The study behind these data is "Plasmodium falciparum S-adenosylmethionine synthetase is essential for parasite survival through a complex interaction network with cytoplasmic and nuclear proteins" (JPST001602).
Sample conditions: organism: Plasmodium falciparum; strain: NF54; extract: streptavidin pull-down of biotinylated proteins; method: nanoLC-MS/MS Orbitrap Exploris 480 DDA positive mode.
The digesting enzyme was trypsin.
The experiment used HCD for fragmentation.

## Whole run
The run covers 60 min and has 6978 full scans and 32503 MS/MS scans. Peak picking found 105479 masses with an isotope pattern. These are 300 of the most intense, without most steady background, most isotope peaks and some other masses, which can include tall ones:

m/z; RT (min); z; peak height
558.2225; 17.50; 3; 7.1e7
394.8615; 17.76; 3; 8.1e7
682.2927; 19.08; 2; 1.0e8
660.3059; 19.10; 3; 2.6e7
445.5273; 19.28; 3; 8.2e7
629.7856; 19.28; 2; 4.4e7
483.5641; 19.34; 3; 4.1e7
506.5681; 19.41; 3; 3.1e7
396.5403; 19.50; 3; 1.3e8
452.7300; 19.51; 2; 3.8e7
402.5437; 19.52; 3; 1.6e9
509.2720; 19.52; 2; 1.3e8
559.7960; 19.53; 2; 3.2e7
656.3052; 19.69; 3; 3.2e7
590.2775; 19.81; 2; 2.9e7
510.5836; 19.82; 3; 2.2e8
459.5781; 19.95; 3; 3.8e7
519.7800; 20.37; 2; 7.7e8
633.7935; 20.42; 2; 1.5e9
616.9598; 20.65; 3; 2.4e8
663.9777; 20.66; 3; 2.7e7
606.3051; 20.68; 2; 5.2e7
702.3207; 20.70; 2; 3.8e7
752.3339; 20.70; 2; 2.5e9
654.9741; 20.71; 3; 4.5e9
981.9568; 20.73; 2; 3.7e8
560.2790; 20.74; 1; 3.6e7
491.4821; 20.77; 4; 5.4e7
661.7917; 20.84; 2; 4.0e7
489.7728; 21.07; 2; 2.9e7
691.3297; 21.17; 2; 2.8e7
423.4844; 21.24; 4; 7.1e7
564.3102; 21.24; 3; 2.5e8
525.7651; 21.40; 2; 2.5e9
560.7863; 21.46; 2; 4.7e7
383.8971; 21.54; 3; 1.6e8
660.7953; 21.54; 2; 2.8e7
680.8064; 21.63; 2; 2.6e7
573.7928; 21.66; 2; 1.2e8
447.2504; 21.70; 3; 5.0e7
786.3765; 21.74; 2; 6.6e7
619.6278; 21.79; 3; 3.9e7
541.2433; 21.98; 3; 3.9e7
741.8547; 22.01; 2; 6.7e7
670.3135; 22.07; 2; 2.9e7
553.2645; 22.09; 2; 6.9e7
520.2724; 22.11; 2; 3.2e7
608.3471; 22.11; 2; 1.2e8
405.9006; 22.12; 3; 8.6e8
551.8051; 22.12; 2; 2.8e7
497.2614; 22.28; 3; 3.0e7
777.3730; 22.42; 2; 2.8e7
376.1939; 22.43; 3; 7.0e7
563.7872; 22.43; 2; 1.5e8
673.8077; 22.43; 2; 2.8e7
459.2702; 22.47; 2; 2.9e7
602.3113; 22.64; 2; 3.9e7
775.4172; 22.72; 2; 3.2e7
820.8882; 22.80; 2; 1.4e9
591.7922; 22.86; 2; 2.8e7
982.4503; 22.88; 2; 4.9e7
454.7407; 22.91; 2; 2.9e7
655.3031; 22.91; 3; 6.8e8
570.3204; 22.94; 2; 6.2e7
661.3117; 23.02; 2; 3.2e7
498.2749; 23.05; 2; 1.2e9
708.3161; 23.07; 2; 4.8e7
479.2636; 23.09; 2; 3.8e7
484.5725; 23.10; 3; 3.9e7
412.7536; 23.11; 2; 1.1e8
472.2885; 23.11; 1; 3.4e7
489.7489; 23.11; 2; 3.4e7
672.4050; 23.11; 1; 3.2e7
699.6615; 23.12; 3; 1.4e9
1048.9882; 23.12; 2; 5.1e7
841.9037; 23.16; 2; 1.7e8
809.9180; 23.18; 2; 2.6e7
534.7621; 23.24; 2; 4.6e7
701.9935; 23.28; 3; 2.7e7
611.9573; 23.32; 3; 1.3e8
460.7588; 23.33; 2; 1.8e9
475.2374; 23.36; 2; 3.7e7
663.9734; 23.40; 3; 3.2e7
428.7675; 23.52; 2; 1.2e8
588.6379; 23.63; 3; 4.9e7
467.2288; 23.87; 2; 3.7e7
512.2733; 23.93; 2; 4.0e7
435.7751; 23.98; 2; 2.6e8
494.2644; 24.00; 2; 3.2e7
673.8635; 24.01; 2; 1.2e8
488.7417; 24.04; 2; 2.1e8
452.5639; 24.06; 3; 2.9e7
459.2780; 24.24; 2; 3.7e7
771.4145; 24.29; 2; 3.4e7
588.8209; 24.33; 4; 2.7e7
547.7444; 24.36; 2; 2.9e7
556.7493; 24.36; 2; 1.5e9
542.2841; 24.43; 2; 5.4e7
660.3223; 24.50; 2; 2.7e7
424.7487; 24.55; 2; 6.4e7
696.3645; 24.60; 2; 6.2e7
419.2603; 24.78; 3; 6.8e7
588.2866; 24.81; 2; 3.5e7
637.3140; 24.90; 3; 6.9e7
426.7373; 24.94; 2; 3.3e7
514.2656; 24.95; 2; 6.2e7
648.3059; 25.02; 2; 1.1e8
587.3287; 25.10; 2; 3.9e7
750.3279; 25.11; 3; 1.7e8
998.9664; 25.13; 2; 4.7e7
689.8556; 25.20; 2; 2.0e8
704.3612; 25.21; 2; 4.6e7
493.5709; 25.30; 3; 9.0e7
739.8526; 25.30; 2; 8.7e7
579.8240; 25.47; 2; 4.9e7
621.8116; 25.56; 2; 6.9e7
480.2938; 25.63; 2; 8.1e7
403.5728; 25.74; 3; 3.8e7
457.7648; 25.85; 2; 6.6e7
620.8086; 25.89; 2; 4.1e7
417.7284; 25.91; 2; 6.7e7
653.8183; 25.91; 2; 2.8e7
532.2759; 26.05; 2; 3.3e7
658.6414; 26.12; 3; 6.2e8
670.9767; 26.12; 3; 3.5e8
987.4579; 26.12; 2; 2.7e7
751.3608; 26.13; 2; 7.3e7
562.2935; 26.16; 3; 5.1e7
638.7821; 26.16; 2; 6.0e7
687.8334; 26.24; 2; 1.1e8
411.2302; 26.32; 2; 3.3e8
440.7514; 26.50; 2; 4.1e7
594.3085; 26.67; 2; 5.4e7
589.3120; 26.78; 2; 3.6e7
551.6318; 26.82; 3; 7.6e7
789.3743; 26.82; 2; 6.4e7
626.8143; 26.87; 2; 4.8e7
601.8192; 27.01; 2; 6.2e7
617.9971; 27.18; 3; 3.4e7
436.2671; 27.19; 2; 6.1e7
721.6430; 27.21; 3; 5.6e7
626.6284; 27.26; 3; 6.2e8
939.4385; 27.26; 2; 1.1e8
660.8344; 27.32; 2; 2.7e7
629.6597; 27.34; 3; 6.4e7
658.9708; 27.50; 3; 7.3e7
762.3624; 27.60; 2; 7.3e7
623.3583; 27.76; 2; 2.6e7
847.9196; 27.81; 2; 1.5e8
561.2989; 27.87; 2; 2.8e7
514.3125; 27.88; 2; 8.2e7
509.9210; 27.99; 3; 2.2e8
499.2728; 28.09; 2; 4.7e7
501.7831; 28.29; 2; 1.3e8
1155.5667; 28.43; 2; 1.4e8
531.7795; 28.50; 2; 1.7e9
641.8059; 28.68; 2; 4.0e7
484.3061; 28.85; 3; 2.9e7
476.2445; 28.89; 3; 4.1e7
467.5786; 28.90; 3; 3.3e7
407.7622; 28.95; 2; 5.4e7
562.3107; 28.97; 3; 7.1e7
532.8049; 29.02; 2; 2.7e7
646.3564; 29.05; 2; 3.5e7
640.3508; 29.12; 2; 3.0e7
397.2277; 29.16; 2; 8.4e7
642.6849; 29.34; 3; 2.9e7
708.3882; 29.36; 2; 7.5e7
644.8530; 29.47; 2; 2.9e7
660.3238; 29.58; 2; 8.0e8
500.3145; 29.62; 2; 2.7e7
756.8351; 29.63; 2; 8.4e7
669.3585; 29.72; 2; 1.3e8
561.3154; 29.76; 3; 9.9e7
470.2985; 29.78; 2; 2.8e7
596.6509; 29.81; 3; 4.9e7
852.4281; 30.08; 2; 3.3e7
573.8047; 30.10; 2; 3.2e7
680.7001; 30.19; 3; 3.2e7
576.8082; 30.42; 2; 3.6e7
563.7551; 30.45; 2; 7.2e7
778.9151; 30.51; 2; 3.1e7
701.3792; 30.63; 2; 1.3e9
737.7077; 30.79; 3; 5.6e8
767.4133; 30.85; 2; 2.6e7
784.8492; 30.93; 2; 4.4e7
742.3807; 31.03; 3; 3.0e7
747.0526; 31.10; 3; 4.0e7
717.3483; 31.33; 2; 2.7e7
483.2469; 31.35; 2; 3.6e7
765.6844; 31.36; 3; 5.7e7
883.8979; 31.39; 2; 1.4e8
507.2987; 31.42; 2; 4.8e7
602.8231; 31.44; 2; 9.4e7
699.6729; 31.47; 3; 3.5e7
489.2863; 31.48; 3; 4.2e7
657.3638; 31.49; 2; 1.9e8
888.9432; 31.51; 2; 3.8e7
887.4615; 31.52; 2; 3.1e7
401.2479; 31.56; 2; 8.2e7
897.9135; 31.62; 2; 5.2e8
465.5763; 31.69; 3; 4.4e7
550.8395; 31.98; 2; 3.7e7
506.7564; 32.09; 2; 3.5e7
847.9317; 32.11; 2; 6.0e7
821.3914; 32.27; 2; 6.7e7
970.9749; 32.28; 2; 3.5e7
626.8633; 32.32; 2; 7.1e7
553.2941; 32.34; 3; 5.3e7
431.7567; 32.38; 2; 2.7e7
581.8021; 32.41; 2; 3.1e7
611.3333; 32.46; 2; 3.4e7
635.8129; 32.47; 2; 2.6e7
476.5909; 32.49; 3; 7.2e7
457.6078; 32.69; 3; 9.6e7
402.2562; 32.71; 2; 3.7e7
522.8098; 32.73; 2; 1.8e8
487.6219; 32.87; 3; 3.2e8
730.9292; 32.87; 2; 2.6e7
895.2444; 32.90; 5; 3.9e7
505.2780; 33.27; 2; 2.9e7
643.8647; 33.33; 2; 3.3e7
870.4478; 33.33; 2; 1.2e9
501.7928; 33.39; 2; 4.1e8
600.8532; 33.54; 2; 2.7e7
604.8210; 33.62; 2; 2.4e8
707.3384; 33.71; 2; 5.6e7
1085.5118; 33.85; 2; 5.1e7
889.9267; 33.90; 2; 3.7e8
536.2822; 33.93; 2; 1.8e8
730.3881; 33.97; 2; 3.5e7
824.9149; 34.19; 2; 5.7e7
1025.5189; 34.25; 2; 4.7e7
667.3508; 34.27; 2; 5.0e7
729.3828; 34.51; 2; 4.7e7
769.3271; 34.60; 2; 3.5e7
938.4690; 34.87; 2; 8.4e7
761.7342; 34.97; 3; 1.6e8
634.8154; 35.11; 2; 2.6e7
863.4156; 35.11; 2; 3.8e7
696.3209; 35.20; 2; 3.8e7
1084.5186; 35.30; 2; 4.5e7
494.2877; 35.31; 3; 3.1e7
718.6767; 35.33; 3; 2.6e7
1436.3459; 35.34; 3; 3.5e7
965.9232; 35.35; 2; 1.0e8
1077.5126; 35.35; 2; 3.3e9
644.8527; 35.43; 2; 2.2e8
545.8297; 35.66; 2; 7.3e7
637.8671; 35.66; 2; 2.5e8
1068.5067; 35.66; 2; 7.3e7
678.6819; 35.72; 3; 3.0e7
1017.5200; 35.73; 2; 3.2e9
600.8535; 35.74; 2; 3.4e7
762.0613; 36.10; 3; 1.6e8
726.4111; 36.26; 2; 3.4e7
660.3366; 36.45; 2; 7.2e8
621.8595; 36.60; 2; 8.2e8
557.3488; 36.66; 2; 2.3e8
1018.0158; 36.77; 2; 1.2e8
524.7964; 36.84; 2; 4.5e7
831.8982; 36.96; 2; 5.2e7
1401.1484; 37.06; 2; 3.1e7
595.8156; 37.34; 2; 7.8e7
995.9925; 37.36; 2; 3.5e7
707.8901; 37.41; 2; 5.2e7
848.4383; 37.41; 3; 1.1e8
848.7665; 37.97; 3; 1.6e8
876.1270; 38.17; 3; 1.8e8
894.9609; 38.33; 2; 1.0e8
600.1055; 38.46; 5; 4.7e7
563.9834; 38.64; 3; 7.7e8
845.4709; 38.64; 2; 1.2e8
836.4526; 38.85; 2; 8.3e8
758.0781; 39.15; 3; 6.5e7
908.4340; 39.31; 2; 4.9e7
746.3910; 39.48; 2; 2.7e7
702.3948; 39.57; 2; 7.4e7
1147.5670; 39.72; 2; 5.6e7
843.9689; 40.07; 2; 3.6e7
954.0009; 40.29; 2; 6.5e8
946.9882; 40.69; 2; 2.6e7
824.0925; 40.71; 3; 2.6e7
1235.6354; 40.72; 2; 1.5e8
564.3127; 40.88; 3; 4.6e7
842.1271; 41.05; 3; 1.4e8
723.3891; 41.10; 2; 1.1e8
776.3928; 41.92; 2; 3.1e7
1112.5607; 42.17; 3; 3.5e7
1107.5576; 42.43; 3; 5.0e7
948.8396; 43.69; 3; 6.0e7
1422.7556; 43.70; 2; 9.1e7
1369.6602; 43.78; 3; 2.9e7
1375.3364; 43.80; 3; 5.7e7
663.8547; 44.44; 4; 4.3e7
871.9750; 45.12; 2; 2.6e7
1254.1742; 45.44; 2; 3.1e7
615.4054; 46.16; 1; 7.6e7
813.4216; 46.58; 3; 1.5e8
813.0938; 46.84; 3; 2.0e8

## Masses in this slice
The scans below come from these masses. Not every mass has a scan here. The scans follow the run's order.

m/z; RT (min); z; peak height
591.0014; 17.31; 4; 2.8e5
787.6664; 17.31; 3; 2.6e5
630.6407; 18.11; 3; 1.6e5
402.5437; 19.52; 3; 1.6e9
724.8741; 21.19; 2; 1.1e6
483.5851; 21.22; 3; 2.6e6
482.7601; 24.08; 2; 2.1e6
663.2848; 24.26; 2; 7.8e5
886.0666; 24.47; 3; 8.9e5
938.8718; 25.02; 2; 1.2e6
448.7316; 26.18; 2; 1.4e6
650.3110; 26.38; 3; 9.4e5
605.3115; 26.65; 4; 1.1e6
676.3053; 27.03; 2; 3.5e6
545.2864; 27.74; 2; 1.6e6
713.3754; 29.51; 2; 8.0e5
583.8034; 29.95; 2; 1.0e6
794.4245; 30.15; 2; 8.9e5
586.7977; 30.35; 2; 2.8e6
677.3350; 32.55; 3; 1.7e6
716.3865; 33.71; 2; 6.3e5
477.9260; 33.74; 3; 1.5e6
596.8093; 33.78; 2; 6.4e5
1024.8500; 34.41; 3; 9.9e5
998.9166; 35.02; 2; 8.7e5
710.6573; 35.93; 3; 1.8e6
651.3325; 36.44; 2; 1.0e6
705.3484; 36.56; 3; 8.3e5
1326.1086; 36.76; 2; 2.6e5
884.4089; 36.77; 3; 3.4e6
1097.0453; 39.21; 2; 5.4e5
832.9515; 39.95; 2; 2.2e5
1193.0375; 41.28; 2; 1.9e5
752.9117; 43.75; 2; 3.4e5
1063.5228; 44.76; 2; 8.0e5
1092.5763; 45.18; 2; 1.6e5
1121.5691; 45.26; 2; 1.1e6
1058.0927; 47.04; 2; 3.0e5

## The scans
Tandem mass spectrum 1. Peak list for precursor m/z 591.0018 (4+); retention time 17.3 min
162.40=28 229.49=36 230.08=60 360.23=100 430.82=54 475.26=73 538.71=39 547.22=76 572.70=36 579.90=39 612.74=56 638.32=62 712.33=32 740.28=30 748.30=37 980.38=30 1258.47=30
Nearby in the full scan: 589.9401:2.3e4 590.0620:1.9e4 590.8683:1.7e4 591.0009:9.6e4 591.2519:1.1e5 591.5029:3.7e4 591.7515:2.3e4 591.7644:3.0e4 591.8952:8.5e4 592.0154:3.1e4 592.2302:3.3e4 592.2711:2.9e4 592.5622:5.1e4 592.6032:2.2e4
Ion assignments:
mz,ion
360.23,y4
475.26,y5 +D
638.32,y6 +Y
230.08,b2 +ND
740.28,b7
547.22,b10(2+) +THD
612.74,b11(2+) +M
748.30,b14(2+) +VGD
538.71,b10-NH3(2+)
Peptide call: NDSTHANTHDMVGDNNYDGGVK
Match confidence: fairly confident, 90%

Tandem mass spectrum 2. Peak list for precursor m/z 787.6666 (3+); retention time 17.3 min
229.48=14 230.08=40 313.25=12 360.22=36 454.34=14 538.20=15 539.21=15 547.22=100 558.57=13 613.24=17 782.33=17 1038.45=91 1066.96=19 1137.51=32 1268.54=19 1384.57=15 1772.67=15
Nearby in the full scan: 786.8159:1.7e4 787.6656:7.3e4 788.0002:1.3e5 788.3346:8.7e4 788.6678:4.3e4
Same neutral mass as scan 1, at another charge and at about the same time. The peaks in common include scan 1's b2, b10(2+) and y4.
Ion assignments:
mz,ion
360.22,y4
1038.45,y10
1137.51,y11 +V
1268.54,y12 +M
230.08,b2 +ND
547.22,b10(2+)
538.20,b10-H2O(2+)
Peptide call: NDSTHANTHDMVGDNNYDGGVK
Match confidence: tentative, 60%
Next best: something else [tentative, 40%]

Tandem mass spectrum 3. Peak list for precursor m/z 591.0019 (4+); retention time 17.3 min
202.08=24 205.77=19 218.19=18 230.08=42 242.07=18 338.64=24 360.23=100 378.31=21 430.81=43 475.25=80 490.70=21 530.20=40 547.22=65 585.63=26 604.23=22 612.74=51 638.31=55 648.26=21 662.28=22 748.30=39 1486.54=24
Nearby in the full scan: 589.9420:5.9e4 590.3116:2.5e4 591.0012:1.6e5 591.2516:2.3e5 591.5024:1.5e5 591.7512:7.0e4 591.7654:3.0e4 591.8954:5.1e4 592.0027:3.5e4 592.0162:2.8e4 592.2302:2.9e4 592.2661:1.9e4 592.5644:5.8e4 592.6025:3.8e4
Same precursor as scan 1 and at about the same time. The peaks in common include that scan's b2, b10(2+), b11(2+), b14(2+), y4, y5 and y6.
Ion assignments:
mz,ion
360.23,y4
475.25,y5 +D
638.31,y6 +Y
230.08,b2 +ND
547.22,b10(2+)
612.74,b11(2+) +M
662.28,b12(2+) +V
748.30,b14(2+) +GD
604.23,b11-NH3(2+)
202.08,a2
Peptide call: NDSTHANTHDMVGDNNYDGGVK
Match confidence: fairly confident, 90%

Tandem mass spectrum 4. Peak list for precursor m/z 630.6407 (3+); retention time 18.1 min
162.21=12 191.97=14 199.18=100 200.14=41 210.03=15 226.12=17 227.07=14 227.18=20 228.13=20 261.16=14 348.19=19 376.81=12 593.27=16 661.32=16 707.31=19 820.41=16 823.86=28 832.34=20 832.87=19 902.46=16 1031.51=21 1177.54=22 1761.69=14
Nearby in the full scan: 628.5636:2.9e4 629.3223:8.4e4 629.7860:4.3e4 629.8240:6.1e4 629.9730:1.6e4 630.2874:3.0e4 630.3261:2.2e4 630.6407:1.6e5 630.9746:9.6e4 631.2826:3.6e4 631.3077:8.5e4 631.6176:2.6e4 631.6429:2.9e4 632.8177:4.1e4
Ion assignments:
mz,ion
261.16,y2 +NK
348.19,y3 +S
593.27,y5 +NM
707.31,y6 +N
820.41,y7 +L
1177.54,y10 +NEN
227.18,b2 +LI
823.86,y14-NH3(2+)
199.18,a2
200.14,NL-CO internal
228.13,NL internal
Peptide call: LIEDNKNENLNNMSNK
Match confidence: fairly confident, 90%

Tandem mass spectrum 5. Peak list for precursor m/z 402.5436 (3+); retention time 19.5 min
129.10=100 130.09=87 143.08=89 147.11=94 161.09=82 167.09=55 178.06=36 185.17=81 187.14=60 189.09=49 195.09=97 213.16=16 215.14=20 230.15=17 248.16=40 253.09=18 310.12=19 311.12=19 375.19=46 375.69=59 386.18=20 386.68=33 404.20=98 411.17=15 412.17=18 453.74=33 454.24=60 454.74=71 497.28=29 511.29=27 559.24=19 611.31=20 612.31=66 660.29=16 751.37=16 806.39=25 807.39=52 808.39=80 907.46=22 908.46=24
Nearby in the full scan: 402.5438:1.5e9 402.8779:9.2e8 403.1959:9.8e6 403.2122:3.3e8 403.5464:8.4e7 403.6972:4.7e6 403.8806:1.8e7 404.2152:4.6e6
Ion assignments: nothing assigned
Peptide call: not identified

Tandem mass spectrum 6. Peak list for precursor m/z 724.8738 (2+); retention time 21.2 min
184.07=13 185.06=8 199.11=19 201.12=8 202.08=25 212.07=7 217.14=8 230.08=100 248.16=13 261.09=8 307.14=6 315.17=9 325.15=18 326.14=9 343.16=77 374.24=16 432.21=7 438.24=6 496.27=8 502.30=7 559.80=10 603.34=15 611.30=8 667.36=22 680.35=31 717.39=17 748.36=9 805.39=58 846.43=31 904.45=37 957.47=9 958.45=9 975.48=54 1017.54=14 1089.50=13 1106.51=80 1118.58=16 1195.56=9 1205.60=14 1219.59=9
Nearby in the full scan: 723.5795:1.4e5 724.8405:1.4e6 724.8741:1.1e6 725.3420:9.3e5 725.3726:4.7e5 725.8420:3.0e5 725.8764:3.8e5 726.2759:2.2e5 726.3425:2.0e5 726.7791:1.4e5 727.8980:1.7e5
Ion assignments:
mz,ion
717.39,y6
846.43,y7 +E
667.36,y11(2+)
230.08,b2 +DN
343.16,b3 +I
212.07,b2-H2O
325.15,b3-H2O
202.08,a2
315.17,a3
Peptide call: DNIFIENVESLR
Match confidence: fairly confident, 90%
Apparently also in the isolation window: NDIMEENTQNLK/2 at m/z 724.84, with y3 374.24, y4 502.30, y8 975.48, y9 1106.51, y10 1219.59

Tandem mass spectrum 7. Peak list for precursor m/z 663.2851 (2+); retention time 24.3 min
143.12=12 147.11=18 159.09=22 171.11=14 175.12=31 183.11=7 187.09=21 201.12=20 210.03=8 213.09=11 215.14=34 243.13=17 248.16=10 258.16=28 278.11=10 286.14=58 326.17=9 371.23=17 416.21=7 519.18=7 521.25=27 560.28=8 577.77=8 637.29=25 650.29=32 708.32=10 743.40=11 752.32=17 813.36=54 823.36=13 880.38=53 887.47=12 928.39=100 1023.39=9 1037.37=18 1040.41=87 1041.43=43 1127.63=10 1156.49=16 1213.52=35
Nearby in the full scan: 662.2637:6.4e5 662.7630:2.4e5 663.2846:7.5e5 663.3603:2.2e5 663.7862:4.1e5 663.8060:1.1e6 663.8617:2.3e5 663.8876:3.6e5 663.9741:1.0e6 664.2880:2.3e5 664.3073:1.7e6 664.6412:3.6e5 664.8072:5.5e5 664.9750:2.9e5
Ion assignments:
mz,ion
175.12,y1 +R
637.29,y5
752.32,y6 +D
823.36,y7 +A
880.38,y8 +G
1040.41,y9 +C(cam)
1023.39,y9-NH3
258.16,a2
159.09,immonium W
Peptide call: VWC(cam)GADAEFDR
Match confidence: confident, 99%
Apparently also in the isolation window: LGDIDYESVC(cam)R/2 at m/z 663.81, with b2 171.11, b3 286.14, y4 521.25, y5 650.29, y6 813.36, y7 928.39, y9 1156.49, y10 1213.52

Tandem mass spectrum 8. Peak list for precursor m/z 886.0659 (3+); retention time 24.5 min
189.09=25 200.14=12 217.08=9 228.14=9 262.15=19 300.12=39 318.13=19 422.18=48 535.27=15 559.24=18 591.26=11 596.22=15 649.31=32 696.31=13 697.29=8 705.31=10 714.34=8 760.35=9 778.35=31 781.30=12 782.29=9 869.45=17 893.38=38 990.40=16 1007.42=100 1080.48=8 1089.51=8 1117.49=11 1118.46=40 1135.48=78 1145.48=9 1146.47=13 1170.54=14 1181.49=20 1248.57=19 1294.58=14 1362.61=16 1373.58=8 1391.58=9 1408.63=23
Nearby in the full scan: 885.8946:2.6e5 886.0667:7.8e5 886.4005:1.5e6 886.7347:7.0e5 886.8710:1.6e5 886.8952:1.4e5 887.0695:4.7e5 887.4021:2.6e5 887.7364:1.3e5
Ion assignments:
mz,ion
262.15,y2 +SR
422.18,y3 +C(cam)
535.27,y4 +I
649.31,y5 +N
778.35,y6 +E
893.38,y7 +D
1007.42,y8 +N
1135.48,y9 +Q
1248.57,y10 +I
1362.61,y11 +N
189.09,b2 +TS
318.13,b3 +E
596.22,b5 +YD
1181.49,b10
591.26,b10(2+)
1294.58,b11 +L
1408.63,b12 +N
760.35,y6-H2O
990.40,y8-NH3
1117.49,y9-H2O
1118.46,y9-NH3
559.24,y9-H2O(2+)
300.12,b3-H2O
1391.58,b12-NH3
696.31,b12-NH3(2+)
200.14,LN-CO internal
217.08,SE internal
228.14,LN internal
Peptide call: TSEYDVEKNDLNIQNDENIC(cam)SR
Match confidence: confident, 99%

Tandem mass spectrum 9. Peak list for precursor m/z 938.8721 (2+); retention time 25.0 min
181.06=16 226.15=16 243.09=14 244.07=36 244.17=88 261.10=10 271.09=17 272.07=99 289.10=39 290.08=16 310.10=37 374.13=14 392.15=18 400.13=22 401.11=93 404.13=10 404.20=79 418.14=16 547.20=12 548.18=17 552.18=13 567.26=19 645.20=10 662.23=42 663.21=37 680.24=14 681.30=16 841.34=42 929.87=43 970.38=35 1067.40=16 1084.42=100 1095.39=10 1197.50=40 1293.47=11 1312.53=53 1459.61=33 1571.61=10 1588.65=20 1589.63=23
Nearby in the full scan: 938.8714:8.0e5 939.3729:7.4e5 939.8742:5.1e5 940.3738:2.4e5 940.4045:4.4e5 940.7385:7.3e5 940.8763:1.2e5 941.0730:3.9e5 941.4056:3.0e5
Ion assignments:
mz,ion
244.17,y2 +PK
404.20,y3 +C(cam)
567.26,y4 +Y
681.30,y5 +N
841.34,y6 +C(cam)
970.38,y7 +E
1084.42,y8 +N
1197.50,y9 +I
1312.53,y10 +D
1459.61,y11 +F
1588.65,y12 +E
289.10,b2 +QC(cam)
418.14,b3 +E
680.24,b5 +FD
226.15,y2-H2O
1067.40,y8-NH3
1571.61,y12-NH3
271.09,b2-H2O
272.07,b2-NH3
400.13,b3-H2O
401.11,b3-NH3
547.20,b4-H2O
548.18,b4-NH3
662.23,b5-H2O
663.21,b5-NH3
261.10,a2
929.87,p-H2O(2+)
290.08,C(cam)E internal
374.13,EFD-H2O internal
392.15,EFD internal
552.18,C(cam)EFD internal
Peptide call: QC(cam)EFDINEC(cam)NYC(cam)PK
Match confidence: confident, 99%

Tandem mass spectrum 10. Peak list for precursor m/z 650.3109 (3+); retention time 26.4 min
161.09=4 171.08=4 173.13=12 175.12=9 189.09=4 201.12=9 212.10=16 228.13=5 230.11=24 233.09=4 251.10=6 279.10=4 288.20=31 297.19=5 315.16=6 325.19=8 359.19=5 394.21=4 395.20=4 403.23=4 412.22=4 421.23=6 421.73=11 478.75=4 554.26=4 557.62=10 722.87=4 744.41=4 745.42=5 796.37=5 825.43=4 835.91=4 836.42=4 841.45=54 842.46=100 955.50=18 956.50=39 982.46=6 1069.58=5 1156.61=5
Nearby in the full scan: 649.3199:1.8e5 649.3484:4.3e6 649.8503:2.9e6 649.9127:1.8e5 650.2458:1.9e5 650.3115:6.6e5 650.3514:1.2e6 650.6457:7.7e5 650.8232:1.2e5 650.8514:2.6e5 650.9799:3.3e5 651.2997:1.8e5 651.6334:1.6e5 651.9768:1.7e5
Ion assignments:
mz,ion
722.87,y12(2+)
835.91,y14(2+) +PE
557.62,y14(3+)
279.10,b2 +YD
1069.58,y9-H2O
251.10,a2
836.42,y14(2+) 13C
Peptide call: YDPENNEDNIKDELLK
Match confidence: tentative, 60%
Next best: something else [tentative, 40%]

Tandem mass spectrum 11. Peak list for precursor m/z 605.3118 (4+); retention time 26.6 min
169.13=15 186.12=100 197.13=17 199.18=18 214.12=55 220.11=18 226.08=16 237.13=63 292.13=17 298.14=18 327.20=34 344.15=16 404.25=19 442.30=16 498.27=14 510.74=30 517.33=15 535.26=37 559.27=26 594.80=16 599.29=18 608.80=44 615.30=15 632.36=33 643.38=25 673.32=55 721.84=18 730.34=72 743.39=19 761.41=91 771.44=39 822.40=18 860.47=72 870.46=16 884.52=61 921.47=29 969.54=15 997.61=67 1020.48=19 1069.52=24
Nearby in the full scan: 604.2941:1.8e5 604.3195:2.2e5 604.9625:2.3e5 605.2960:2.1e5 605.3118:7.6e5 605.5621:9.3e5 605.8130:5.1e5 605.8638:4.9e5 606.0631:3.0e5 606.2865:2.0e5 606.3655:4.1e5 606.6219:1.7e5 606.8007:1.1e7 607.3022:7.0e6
Ion assignments:
mz,ion
404.25,y3 +KEK
517.33,y4 +L
632.36,y5 +D
761.41,y6 +E
860.47,y7 +V
237.13,b2 +VH
1020.48,b9
510.74,b9(2+)
559.27,b10(2+) +P
608.80,b11(2+) +V
673.32,b12(2+) +E
730.34,b13(2+) +N
743.39,y6-H2O
169.13,PV-CO internal
186.12,NV-CO internal
197.13,PV internal
214.12,NV internal
298.14,PEA internal
344.15,VED internal
Peptide call: VHNDEKPEAPVENVVEDLKEK
Match confidence: confident, 99%

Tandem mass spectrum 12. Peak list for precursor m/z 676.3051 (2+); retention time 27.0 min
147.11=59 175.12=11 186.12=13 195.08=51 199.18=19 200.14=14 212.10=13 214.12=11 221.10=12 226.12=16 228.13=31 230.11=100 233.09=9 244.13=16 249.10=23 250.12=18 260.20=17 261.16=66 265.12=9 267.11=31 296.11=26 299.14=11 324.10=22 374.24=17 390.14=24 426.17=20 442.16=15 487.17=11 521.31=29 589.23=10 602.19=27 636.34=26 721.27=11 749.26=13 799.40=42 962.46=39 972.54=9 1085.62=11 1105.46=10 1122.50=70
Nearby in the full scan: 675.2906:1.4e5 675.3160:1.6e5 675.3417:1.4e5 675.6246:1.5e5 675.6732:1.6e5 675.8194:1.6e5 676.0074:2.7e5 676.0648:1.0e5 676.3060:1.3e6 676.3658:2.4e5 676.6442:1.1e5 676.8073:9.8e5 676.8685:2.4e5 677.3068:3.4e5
Ion assignments:
mz,ion
147.11,y1 +K
261.16,y2 +N
374.24,y3 +I
521.31,y4 +F
636.34,y5 +D
799.40,y6 +Y
962.46,y7 +Y
1122.50,y8 +C(cam)
230.11,b2 +TQ
390.14,b3 +C(cam)
244.13,y2-NH3
1105.46,y8-NH3
212.10,b2-H2O
200.14,IN-CO internal
228.13,IN internal
296.11,C(cam)Y-CO internal
324.10,C(cam)Y internal
426.17,YDF internal
442.16,YYD internal
487.17,C(cam)YY internal
589.23,YYDF internal
602.19,C(cam)YYD internal
Peptide call: TQC(cam)YYDFINK
Match confidence: confident, 99%

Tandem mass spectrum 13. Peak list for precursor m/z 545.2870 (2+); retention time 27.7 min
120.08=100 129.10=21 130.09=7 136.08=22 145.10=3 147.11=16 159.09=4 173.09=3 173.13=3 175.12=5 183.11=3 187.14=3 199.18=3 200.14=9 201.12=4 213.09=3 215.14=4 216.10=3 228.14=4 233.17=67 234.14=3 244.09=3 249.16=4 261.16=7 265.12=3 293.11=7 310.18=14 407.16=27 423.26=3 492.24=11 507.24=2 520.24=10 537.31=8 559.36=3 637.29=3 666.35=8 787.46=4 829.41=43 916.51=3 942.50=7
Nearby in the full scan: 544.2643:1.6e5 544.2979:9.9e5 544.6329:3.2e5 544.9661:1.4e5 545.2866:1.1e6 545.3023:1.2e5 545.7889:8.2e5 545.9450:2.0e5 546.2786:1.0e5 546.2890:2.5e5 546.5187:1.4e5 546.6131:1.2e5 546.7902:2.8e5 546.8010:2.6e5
Ion assignments:
mz,ion
147.11,y1 +K
310.18,y2 +Y
423.26,y3 +I
537.31,y4 +N
666.35,y5 +E
829.41,y6 +Y
942.50,y7 +I
261.16,b2 +FI
129.10,y1-H2O
130.09,y1-NH3
233.17,a2
200.14,NI-CO internal
216.10,EN-CO internal
228.14,NI internal
244.09,EN internal
265.12,YE-CO internal
293.11,YE internal
407.16,YEN internal
520.24,IYEN internal
120.08,immonium F
136.08,immonium Y
Peptide call: FIYENIYK
Match confidence: confident, 99%

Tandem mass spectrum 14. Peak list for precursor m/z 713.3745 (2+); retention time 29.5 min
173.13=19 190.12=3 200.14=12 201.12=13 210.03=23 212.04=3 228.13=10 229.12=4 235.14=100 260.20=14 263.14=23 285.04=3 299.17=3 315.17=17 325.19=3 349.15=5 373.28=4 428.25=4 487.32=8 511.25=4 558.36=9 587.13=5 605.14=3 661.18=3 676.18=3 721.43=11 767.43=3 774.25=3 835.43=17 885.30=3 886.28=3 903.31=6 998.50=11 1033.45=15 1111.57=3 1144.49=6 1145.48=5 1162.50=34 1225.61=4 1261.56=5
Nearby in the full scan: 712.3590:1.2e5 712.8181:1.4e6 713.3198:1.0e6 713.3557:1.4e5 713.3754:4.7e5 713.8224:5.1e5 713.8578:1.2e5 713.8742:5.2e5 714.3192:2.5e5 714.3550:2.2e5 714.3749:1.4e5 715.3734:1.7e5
Ion assignments:
mz,ion
511.25,y4
835.43,y7 +PNI
998.50,y8 +Y
1111.57,y9 +I
1225.61,y10 +N
201.12,b2 +SI
315.17,b3 +N
428.25,b4 +I
173.13,a2
325.19,PNI internal
Peptide call: SINIYPNISYNK
Match confidence: fairly confident, 90%

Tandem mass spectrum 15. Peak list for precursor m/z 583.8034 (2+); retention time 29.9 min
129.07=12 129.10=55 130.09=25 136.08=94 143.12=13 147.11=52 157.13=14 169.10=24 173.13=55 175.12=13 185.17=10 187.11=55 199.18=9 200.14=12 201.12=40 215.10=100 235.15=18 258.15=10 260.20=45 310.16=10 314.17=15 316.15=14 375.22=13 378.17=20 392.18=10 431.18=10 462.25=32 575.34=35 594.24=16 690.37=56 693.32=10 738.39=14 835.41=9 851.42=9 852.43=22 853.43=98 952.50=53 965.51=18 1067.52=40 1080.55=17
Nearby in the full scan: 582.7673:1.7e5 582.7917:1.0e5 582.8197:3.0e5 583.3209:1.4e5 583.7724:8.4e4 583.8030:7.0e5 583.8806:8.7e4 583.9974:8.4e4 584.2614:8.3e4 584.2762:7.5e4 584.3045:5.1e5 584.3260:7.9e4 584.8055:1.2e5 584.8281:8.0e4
Ion assignments:
mz,ion
147.11,y1 +K
260.20,y2 +I
375.22,y3 +D
462.25,y4 +S
575.34,y5 +L
690.37,y6 +D
853.43,y7 +Y
952.50,y8 +V
1067.52,y9 +D
215.10,b2 +VD
314.17,b3 +V
129.10,y1-H2O
130.09,y1-NH3
835.41,y7-H2O
187.11,a2
173.13,LS-CO internal
201.12,LS internal
316.15,DLS internal
378.17,DVY internal
392.18,YDL internal
431.18,DLSD internal
136.08,immonium Y
Peptide call: VDVYDLSDIK
Match confidence: confident, 99%

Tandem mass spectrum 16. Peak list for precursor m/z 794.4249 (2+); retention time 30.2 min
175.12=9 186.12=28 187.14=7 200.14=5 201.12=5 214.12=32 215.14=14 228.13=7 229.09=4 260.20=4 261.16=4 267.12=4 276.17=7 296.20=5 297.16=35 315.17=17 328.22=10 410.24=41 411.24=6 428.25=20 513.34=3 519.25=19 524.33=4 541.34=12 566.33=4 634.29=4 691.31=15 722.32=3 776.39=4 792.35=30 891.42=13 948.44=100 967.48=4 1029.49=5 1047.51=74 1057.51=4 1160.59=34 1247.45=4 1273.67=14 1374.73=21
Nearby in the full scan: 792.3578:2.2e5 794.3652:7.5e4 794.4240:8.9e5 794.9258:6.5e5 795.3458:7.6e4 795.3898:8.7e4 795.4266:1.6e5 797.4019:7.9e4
Ion assignments:
mz,ion
175.12,y1 +R
276.17,y2 +T
519.25,y4 +NE
634.29,y5 +D
691.31,y6 +G
792.35,y7 +T
891.42,y8 +V
948.44,y9 +G
1047.51,y10 +V
1160.59,y11 +I
1273.67,y12 +L
1374.73,y13 +T
214.12,b2 +NV
315.17,b3 +T
428.25,b4 +L
541.34,b5 +I
1029.49,y10-H2O
297.16,b3-H2O
410.24,b4-H2O
186.12,a2
513.34,a5
187.14,TL-CO internal
201.12,VT internal
215.14,TL internal
328.22,TLI internal
Peptide call: NVTLIVGVTGDNETR
Match confidence: confident, 99%

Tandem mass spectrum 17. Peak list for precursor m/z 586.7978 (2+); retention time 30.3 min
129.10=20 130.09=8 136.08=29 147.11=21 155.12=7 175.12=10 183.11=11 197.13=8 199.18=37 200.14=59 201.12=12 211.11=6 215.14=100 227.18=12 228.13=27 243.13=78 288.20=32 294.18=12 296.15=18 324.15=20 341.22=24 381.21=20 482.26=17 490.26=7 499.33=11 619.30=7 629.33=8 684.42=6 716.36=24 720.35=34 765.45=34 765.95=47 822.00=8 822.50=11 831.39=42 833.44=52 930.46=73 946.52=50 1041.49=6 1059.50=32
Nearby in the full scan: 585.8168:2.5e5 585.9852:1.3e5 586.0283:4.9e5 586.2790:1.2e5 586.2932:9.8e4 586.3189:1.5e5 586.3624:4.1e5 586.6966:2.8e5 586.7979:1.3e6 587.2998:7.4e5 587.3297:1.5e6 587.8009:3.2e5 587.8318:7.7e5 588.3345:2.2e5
Ion assignments:
mz,ion
147.11,y1 +K
294.18,y2 +F
381.21,y3 +S
482.26,y4 +T
629.33,y5 +F
716.36,y6 +S
831.39,y7 +D
930.46,y8 +V
1059.50,y9 +E
243.13,b2 +IE
129.10,y1-H2O
130.09,y1-NH3
1041.49,y9-H2O
215.14,a2
Peptide call: IEVDSFTSFK
Match confidence: confident, 99%

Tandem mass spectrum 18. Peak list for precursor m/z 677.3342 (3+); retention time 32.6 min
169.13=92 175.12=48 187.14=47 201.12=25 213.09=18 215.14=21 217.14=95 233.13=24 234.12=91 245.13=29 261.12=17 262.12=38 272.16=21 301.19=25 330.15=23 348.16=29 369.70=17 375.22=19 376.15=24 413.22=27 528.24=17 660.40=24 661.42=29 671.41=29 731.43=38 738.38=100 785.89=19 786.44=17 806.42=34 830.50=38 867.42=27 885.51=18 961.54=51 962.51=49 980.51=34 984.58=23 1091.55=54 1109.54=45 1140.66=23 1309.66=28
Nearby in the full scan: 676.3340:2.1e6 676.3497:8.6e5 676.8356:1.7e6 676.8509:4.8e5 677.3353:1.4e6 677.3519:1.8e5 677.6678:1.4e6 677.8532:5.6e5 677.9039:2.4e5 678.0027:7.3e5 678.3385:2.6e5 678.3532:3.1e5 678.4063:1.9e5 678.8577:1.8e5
Ion assignments:
mz,ion
413.22,y3 +HEK
528.24,y4 +D
738.38,y6 +PL
369.70,y6(2+)
867.42,y7 +E
980.51,y8 +L
1109.54,y9 +E
1309.66,y11 +SI
245.13,b2 +IM
962.51,y8-H2O
1091.55,y9-H2O
217.14,a2
Peptide call: IMESPYSIELEPLDHEK
Match confidence: confident, 99%
Apparently also in the isolation window: TIGVVVDPIQSVK/2 at m/z 677.90, with b2 215.14, b3 272.16, y6 671.41, y7 786.44, y8 885.51, y9 984.58, y11 1140.66

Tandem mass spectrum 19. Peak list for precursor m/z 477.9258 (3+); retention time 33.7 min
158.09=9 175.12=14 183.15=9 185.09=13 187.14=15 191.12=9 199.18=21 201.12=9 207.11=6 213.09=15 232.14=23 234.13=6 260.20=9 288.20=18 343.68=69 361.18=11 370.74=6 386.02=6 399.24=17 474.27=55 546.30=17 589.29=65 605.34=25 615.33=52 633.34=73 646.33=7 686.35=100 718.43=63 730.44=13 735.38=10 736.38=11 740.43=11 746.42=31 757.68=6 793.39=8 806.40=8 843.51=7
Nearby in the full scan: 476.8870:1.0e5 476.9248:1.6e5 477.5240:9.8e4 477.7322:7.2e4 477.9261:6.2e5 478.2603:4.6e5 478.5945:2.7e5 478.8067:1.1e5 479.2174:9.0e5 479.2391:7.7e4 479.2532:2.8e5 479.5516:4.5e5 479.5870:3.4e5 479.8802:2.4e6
Ion assignments:
mz,ion
175.12,y1 +R
232.14,y2 +G
361.18,y3 +E
474.27,y4 +L
589.29,y5 +D
686.35,y6 +P
343.68,y6(2+)
399.24,b3 +RIE
546.30,b4 +F
633.34,b5 +S
746.42,b6 +L
158.09,y1-NH3
191.12,b3-H2O(2+)
615.33,b5-H2O
605.34,a5
718.43,a6
185.09,PD-CO internal
201.12,SL internal
213.09,PD internal
Peptide call: RIEFSLPDLEGR
Match confidence: confident, 99%

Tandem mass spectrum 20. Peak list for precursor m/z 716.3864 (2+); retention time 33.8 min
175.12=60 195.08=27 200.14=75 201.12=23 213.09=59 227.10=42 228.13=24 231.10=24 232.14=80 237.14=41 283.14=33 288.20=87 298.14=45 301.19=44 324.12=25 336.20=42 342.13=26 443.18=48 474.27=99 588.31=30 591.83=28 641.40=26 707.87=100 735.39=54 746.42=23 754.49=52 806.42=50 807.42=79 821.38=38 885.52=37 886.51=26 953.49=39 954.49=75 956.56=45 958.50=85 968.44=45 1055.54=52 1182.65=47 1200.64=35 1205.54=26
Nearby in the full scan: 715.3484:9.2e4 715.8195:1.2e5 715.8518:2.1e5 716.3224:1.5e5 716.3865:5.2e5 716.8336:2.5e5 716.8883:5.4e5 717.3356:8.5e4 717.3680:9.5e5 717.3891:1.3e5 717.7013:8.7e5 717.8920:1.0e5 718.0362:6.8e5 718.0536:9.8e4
Same neutral mass as scan 19, at another charge and at about the same time. Recurring here: scan 19's b6, y1, y2 and y4.
Ion assignments:
mz,ion
175.12,y1 +R
232.14,y2 +G
474.27,y4 +LE
746.42,b6
958.50,b8 +PD
707.87,p-NH3(2+)
Peptide call: RIEFSLPDLEGR
Match confidence: fairly confident, 90%

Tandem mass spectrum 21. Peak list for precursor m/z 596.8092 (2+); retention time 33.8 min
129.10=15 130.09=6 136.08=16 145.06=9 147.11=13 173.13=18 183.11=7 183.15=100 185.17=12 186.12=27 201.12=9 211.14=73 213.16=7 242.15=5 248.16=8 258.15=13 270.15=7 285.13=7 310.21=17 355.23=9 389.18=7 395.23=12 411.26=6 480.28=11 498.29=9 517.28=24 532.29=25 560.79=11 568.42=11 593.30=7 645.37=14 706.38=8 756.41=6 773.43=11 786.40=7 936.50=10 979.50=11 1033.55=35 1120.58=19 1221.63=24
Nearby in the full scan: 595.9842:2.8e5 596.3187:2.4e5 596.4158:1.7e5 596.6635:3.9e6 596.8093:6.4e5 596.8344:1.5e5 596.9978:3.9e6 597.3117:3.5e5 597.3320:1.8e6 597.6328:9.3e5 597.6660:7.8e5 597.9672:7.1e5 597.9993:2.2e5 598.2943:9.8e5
Ion assignments:
mz,ion
147.11,y1 +K
593.30,y5
706.38,y6 +I
979.50,y8 +C(cam)I
129.10,y1-H2O
130.09,y1-NH3
186.12,a2
Peptide call: NVC(cam)IISLMDK
Match confidence: fairly confident, 90%
Apparently also in the isolation window: SGIPIVTSPYQIHFTK/3 at m/z 596.66, with b2 145.06, y2 248.16, b3 258.15, y3 395.23, y4 532.29, y5 645.37, y6 773.43, y7 936.50, y8 1033.55, y9 1120.58, y10 1221.63

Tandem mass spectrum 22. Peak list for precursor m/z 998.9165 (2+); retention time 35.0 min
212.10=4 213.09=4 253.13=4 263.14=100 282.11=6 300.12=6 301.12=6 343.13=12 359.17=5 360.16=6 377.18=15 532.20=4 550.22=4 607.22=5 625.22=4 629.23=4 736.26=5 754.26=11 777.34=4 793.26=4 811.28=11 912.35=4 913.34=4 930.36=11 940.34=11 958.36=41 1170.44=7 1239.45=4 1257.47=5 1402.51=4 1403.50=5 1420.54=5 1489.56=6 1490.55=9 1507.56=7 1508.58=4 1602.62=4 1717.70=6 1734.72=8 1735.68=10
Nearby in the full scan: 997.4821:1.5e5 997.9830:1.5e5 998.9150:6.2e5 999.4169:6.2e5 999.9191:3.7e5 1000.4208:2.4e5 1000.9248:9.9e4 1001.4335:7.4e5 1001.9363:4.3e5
Ion assignments:
mz,ion
263.14,y2 +PF
377.18,y3 +N
625.22,b5
754.26,b6 +E
811.28,b7 +G
958.36,b8 +F
1170.44,b10 +PD
1257.47,b11 +S
629.23,b11(2+)
1420.54,b12 +Y
1507.56,b13 +S
1734.72,b15 +IN
359.17,y3-H2O
360.16,y3-NH3
607.22,b5-H2O
736.26,b6-H2O
940.34,b8-H2O
1239.45,b11-H2O
1402.51,b12-H2O
1403.50,b12-NH3
1489.56,b13-H2O
1490.55,b13-NH3
1602.62,b14-H2O
930.36,a8
212.10,NP internal
213.09,PD internal
282.11,PDS-H2O internal
300.12,PDS internal
Peptide call: ENEHDEGFPDSYSINPF
Match confidence: confident, 99%

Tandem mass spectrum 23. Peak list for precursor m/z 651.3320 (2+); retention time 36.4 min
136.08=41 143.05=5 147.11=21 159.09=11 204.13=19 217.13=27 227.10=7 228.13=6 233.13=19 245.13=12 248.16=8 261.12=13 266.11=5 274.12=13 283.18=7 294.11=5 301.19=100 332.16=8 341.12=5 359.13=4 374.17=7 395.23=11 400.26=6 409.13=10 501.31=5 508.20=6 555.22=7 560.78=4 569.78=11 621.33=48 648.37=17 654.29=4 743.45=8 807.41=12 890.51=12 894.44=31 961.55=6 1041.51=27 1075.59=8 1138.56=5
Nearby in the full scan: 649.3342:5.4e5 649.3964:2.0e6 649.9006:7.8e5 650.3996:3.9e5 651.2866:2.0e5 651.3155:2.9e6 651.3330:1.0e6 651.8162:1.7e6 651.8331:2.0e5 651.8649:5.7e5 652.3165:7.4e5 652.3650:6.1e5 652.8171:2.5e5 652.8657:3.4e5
Ion assignments: nothing assigned
Peptide call: unknown
Part of the spectrum fits: YPFSWPEFTK/2 at m/z 651.32, with y1 147.11, y2 248.16, b2 261.12, y3 395.23, y5 621.33, y6 807.41, y7 894.44, y8 1041.51, y9 1138.56

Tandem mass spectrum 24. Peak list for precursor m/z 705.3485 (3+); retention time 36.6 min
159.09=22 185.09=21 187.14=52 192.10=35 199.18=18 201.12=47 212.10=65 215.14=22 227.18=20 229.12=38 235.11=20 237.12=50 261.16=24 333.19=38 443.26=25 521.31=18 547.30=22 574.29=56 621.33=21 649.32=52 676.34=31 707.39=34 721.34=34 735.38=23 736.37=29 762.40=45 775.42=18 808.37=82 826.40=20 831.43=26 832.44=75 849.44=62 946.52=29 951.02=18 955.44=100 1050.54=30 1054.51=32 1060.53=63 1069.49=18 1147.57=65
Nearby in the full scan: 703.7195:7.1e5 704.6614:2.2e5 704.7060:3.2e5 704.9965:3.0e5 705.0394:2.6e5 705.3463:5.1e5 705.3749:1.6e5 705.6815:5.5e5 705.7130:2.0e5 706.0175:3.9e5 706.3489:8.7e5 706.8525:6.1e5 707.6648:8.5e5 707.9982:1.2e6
Ion assignments:
mz,ion
333.19,y2 +WK
721.34,y5 +C(cam)DL
808.37,y6 +S
955.44,y7 +F
1054.51,y8 +V
649.32,b5
762.40,b6 +I
849.44,b7 +S
1060.53,b9 +PN
831.43,b7-H2O
159.09,immonium W
Peptide call: KYEEVISPNVFSC(cam)DLWK
Match confidence: confident, 99%

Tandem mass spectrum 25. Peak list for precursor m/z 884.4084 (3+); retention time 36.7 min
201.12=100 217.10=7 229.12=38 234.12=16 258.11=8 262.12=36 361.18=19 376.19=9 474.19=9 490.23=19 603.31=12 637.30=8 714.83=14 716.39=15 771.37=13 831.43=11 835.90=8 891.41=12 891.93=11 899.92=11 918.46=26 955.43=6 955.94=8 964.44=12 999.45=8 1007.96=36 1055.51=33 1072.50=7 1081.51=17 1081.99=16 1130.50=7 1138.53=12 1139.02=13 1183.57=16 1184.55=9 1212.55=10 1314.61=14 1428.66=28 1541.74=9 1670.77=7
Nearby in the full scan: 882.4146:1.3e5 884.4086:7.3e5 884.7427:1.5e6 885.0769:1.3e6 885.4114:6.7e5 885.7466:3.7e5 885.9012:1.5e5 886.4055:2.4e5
Ion assignments:
mz,ion
361.18,y3 +GER
603.31,y5 +LE
716.39,y6 +I
831.43,y7 +D
918.46,y8 +S
1055.51,y9 +H
1183.57,y10 +Q
1314.61,y11 +M
1428.66,y12 +N
714.83,y12(2+)
1541.74,y13 +I
771.37,y13(2+)
1670.77,y14 +E
835.90,y14(2+)
899.92,y15(2+) +Q
964.44,y16(2+) +E
1007.96,y17(2+) +S
229.12,b2 +DI
376.19,b3 +F
490.23,b4 +N
637.30,b5 +F
1081.51,b18(2+)
891.41,y15-NH3(2+)
955.43,y16-H2O(2+)
955.94,y16-NH3(2+)
999.45,y17-NH3(2+)
1072.50,b18-H2O(2+)
201.12,a2
234.12,FN-CO internal
258.11,EQ internal
262.12,FN internal
474.19,SEQE internal
Peptide call: DIFNFSEQEINMQHSDILEGER
Match confidence: confident, 99%

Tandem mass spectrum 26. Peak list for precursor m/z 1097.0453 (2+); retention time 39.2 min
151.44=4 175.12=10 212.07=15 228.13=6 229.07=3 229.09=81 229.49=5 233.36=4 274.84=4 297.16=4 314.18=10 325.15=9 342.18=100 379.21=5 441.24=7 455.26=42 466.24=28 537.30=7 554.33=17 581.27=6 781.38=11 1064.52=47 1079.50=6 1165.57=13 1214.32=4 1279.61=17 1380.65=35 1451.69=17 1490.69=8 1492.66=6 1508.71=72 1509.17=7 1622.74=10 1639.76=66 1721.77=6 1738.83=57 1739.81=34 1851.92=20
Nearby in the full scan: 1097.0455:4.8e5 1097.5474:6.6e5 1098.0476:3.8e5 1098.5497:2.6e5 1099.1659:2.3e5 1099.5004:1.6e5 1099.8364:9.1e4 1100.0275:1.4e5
Ion assignments:
mz,ion
175.12,y1 +R
379.21,y3 +GF
466.24,y4 +S
581.27,y5 +D
781.38,y7 +SL
1064.52,y9 +PW
1165.57,y10 +T
1279.61,y11 +N
1380.65,y12 +T
1451.69,y13 +A
1508.71,y14 +G
1639.76,y15 +M
1738.83,y16 +V
1851.92,y17 +I
229.09,b2 +NN
342.18,b3 +I
455.26,b4 +I
554.33,b5 +V
1490.69,y14-H2O
1622.74,y15-NH3
212.07,b2-NH3
325.15,b3-NH3
537.30,b5-NH3
314.18,a3
228.13,NI internal
Peptide call: NNIIVMGATNTPWSLDSGFR
Match confidence: confident, 99%

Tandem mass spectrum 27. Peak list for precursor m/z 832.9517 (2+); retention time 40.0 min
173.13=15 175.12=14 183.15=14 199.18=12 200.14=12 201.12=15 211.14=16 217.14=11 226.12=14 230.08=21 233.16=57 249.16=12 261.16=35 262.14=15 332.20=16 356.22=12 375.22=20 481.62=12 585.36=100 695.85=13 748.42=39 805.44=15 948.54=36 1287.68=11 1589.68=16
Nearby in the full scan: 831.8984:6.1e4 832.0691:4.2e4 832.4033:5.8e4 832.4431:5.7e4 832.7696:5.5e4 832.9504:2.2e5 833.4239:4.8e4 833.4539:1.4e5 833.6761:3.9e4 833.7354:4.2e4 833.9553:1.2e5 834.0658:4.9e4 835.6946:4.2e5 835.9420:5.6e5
Ion assignments:
mz,ion
262.14,y2 +DK
375.22,y3 +I
585.36,y5 +PL
748.42,y6 +Y
948.54,y8 +SL
261.16,b2 +LF
233.16,a2
173.13,IS-CO internal
183.15,PL-CO internal
201.12,IS internal
211.14,PL internal
230.08,ND internal
Peptide call: LFNDNISLYPLIDK
Match confidence: fairly confident, 90%

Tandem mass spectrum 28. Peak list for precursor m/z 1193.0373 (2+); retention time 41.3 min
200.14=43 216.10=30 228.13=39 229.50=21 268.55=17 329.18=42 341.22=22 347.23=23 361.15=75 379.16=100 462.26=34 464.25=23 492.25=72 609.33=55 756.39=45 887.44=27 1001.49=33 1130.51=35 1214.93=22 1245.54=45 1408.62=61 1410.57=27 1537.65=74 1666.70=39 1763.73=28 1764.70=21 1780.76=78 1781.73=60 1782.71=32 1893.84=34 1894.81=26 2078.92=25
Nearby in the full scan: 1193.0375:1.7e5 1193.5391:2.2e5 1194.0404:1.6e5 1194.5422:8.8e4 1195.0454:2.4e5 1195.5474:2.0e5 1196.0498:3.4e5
Ion assignments:
mz,ion
347.23,y3 +SLK
462.26,y4 +D
609.33,y5 +F
756.39,y6 +F
887.44,y7 +M
1001.49,y8 +N
1130.51,y9 +E
1245.54,y10 +D
1408.62,y11 +Y
1537.65,y12 +E
1666.70,y13 +E
1780.76,y14 +N
1893.84,y15 +L
379.16,b3 +YTN
492.25,b4 +L
1763.73,y14-NH3
361.15,b3-H2O
464.25,a4
200.14,NL-CO internal
216.10,TN internal
228.13,NL internal
329.18,TNL internal
341.22,NLL internal
Peptide call: YTNLLNEEYDENMFFDSLK
Match confidence: confident, 99%

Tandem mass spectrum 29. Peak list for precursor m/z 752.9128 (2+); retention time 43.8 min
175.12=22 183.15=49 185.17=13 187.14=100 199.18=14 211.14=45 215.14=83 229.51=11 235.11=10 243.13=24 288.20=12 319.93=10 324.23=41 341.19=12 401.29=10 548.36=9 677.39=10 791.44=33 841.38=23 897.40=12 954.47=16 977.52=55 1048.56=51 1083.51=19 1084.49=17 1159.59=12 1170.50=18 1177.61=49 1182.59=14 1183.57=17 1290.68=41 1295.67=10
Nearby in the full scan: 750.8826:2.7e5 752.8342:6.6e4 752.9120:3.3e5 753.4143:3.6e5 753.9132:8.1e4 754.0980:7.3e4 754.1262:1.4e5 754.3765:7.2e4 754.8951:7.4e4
Ion assignments:
mz,ion
175.12,y1 +R
288.20,y2 +I
401.29,y3 +I
548.36,y4 +F
677.39,y5 +E
791.44,y6 +N
977.52,y7 +W
1048.56,y8 +A
1177.61,y9 +E
1290.68,y10 +L
215.14,b2 +TL
1159.59,y9-H2O
187.14,a2
243.13,LE internal
Peptide call: TLLEAWNEFIIR
Match confidence: confident, 99%

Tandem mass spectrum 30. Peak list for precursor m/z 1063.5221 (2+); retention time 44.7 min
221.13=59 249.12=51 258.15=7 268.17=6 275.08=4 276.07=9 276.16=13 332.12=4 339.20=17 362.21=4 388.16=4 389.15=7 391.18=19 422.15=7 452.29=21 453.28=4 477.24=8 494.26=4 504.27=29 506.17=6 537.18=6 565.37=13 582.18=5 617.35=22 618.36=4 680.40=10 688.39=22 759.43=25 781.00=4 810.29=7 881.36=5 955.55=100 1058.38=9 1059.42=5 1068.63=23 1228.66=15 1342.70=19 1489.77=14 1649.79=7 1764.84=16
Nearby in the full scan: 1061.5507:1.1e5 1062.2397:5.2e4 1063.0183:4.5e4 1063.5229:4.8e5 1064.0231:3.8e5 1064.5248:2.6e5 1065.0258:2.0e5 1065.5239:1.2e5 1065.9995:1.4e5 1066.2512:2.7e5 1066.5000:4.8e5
Ion assignments:
mz,ion
276.16,y2 +EK
391.18,y3 +D
504.27,y4 +I
617.35,y5 +I
688.39,y6 +A
759.43,y7 +A
955.55,y9 +PV
1068.63,y10 +L
1228.66,y11 +C(cam)
1342.70,y12 +N
1489.77,y13 +F
1649.79,y14 +C(cam)
1764.84,y15 +D
249.12,b2 +TF
362.21,b3 +I
477.24,b4 +D
258.15,y2-H2O
881.36,b7-NH3
221.13,a2
268.17,PVA internal
275.08,NC(cam) internal
276.07,DC(cam) internal
339.20,PVAA internal
389.15,IDC(cam) internal
422.15,C(cam)FN internal
452.29,PVAAI internal
537.18,DC(cam)FN internal
565.37,PVAAII internal
582.18,C(cam)FNC(cam) internal
Peptide call: TFIDC(cam)FNC(cam)LPVAAIIDEK
Match confidence: confident, 99%

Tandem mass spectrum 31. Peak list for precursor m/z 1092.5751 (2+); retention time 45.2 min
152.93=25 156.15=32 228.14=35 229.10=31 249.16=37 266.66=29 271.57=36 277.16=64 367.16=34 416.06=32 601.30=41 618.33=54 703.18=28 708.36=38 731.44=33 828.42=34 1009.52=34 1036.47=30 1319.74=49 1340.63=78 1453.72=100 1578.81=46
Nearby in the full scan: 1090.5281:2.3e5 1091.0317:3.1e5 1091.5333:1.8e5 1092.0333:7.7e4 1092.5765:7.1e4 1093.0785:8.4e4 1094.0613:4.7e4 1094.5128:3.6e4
Ion assignments:
mz,ion
708.36,y6
1340.63,y12
1453.72,y13 +I
277.16,b2 +IY
618.33,b5 +LNN
601.30,b5-NH3
249.16,a2
228.14,LN internal
229.10,NN internal
Peptide call: IYLNNIIGNFSNLSMITEK
Match confidence: fairly confident, 90%

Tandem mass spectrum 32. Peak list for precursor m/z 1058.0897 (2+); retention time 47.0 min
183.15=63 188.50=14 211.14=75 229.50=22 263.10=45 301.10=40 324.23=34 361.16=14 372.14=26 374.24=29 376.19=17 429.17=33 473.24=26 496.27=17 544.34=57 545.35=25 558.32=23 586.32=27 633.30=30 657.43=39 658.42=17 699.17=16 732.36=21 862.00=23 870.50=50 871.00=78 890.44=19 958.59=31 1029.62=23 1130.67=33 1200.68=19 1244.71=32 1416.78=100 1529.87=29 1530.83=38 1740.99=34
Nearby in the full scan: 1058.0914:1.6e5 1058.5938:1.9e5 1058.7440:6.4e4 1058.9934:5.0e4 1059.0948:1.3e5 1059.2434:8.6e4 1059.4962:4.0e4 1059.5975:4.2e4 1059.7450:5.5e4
Ion assignments:
mz,ion
374.24,y3 +NIK
544.34,y5 +GL
657.43,y6 +I
958.59,y9 +TSI
1029.62,y10 +A
1130.67,y11 +T
1244.71,y12 +N
1416.78,y14 +GD
1529.87,y15 +L
870.50,y17(2+) +PL
263.10,b2 +FD
376.19,b3 +I
473.24,b4 +P
586.32,b5 +L
862.00,y17-NH3(2+)
183.15,IP-CO internal
211.14,IP internal
324.23,IPL internal
871.00,y17(2+) 13C
Peptide call: FDIPLLGDNTATSIIGLNIK
Match confidence: confident, 99%

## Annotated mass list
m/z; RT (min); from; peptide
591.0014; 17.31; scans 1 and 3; NDSTHANTHDMVGDNNYDGGVK
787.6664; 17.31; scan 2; NDSTHANTHDMVGDNNYDGGVK (uncertain)
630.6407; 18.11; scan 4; LIEDNKNENLNNMSNK
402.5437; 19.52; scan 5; no label
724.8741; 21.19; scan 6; DNIFIENVESLR
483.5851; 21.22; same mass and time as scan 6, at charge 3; DNIFIENVESLR
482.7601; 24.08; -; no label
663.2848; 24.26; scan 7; VWC(cam)GADAEFDR
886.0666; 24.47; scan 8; TSEYDVEKNDLNIQNDENIC(cam)SR
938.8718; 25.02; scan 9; QC(cam)EFDINEC(cam)NYC(cam)PK
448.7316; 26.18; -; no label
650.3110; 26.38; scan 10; YDPENNEDNIKDELLK (uncertain)
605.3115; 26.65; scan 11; VHNDEKPEAPVENVVEDLKEK
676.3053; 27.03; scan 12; TQC(cam)YYDFINK
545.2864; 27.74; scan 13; FIYENIYK
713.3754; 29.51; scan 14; SINIYPNISYNK
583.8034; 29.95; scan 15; VDVYDLSDIK
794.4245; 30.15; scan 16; NVTLIVGVTGDNETR
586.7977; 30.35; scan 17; IEVDSFTSFK
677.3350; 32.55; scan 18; IMESPYSIELEPLDHEK
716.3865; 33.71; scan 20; RIEFSLPDLEGR
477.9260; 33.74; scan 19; RIEFSLPDLEGR
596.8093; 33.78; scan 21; NVC(cam)IISLMDK
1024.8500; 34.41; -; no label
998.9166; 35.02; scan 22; ENEHDEGFPDSYSINPF
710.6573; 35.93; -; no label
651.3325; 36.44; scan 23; no label
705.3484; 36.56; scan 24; KYEEVISPNVFSC(cam)DLWK
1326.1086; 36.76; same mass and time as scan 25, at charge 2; DIFNFSEQEINMQHSDILEGER
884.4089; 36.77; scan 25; DIFNFSEQEINMQHSDILEGER
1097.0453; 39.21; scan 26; NNIIVMGATNTPWSLDSGFR
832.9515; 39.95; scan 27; LFNDNISLYPLIDK
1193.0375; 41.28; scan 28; YTNLLNEEYDENMFFDSLK
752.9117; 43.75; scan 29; TLLEAWNEFIIR
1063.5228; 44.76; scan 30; TFIDC(cam)FNC(cam)LPVAAIIDEK
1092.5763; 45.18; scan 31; IYLNNIIGNFSNLSMITEK
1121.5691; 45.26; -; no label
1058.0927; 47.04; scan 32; FDIPLLGDNTATSIIGLNIK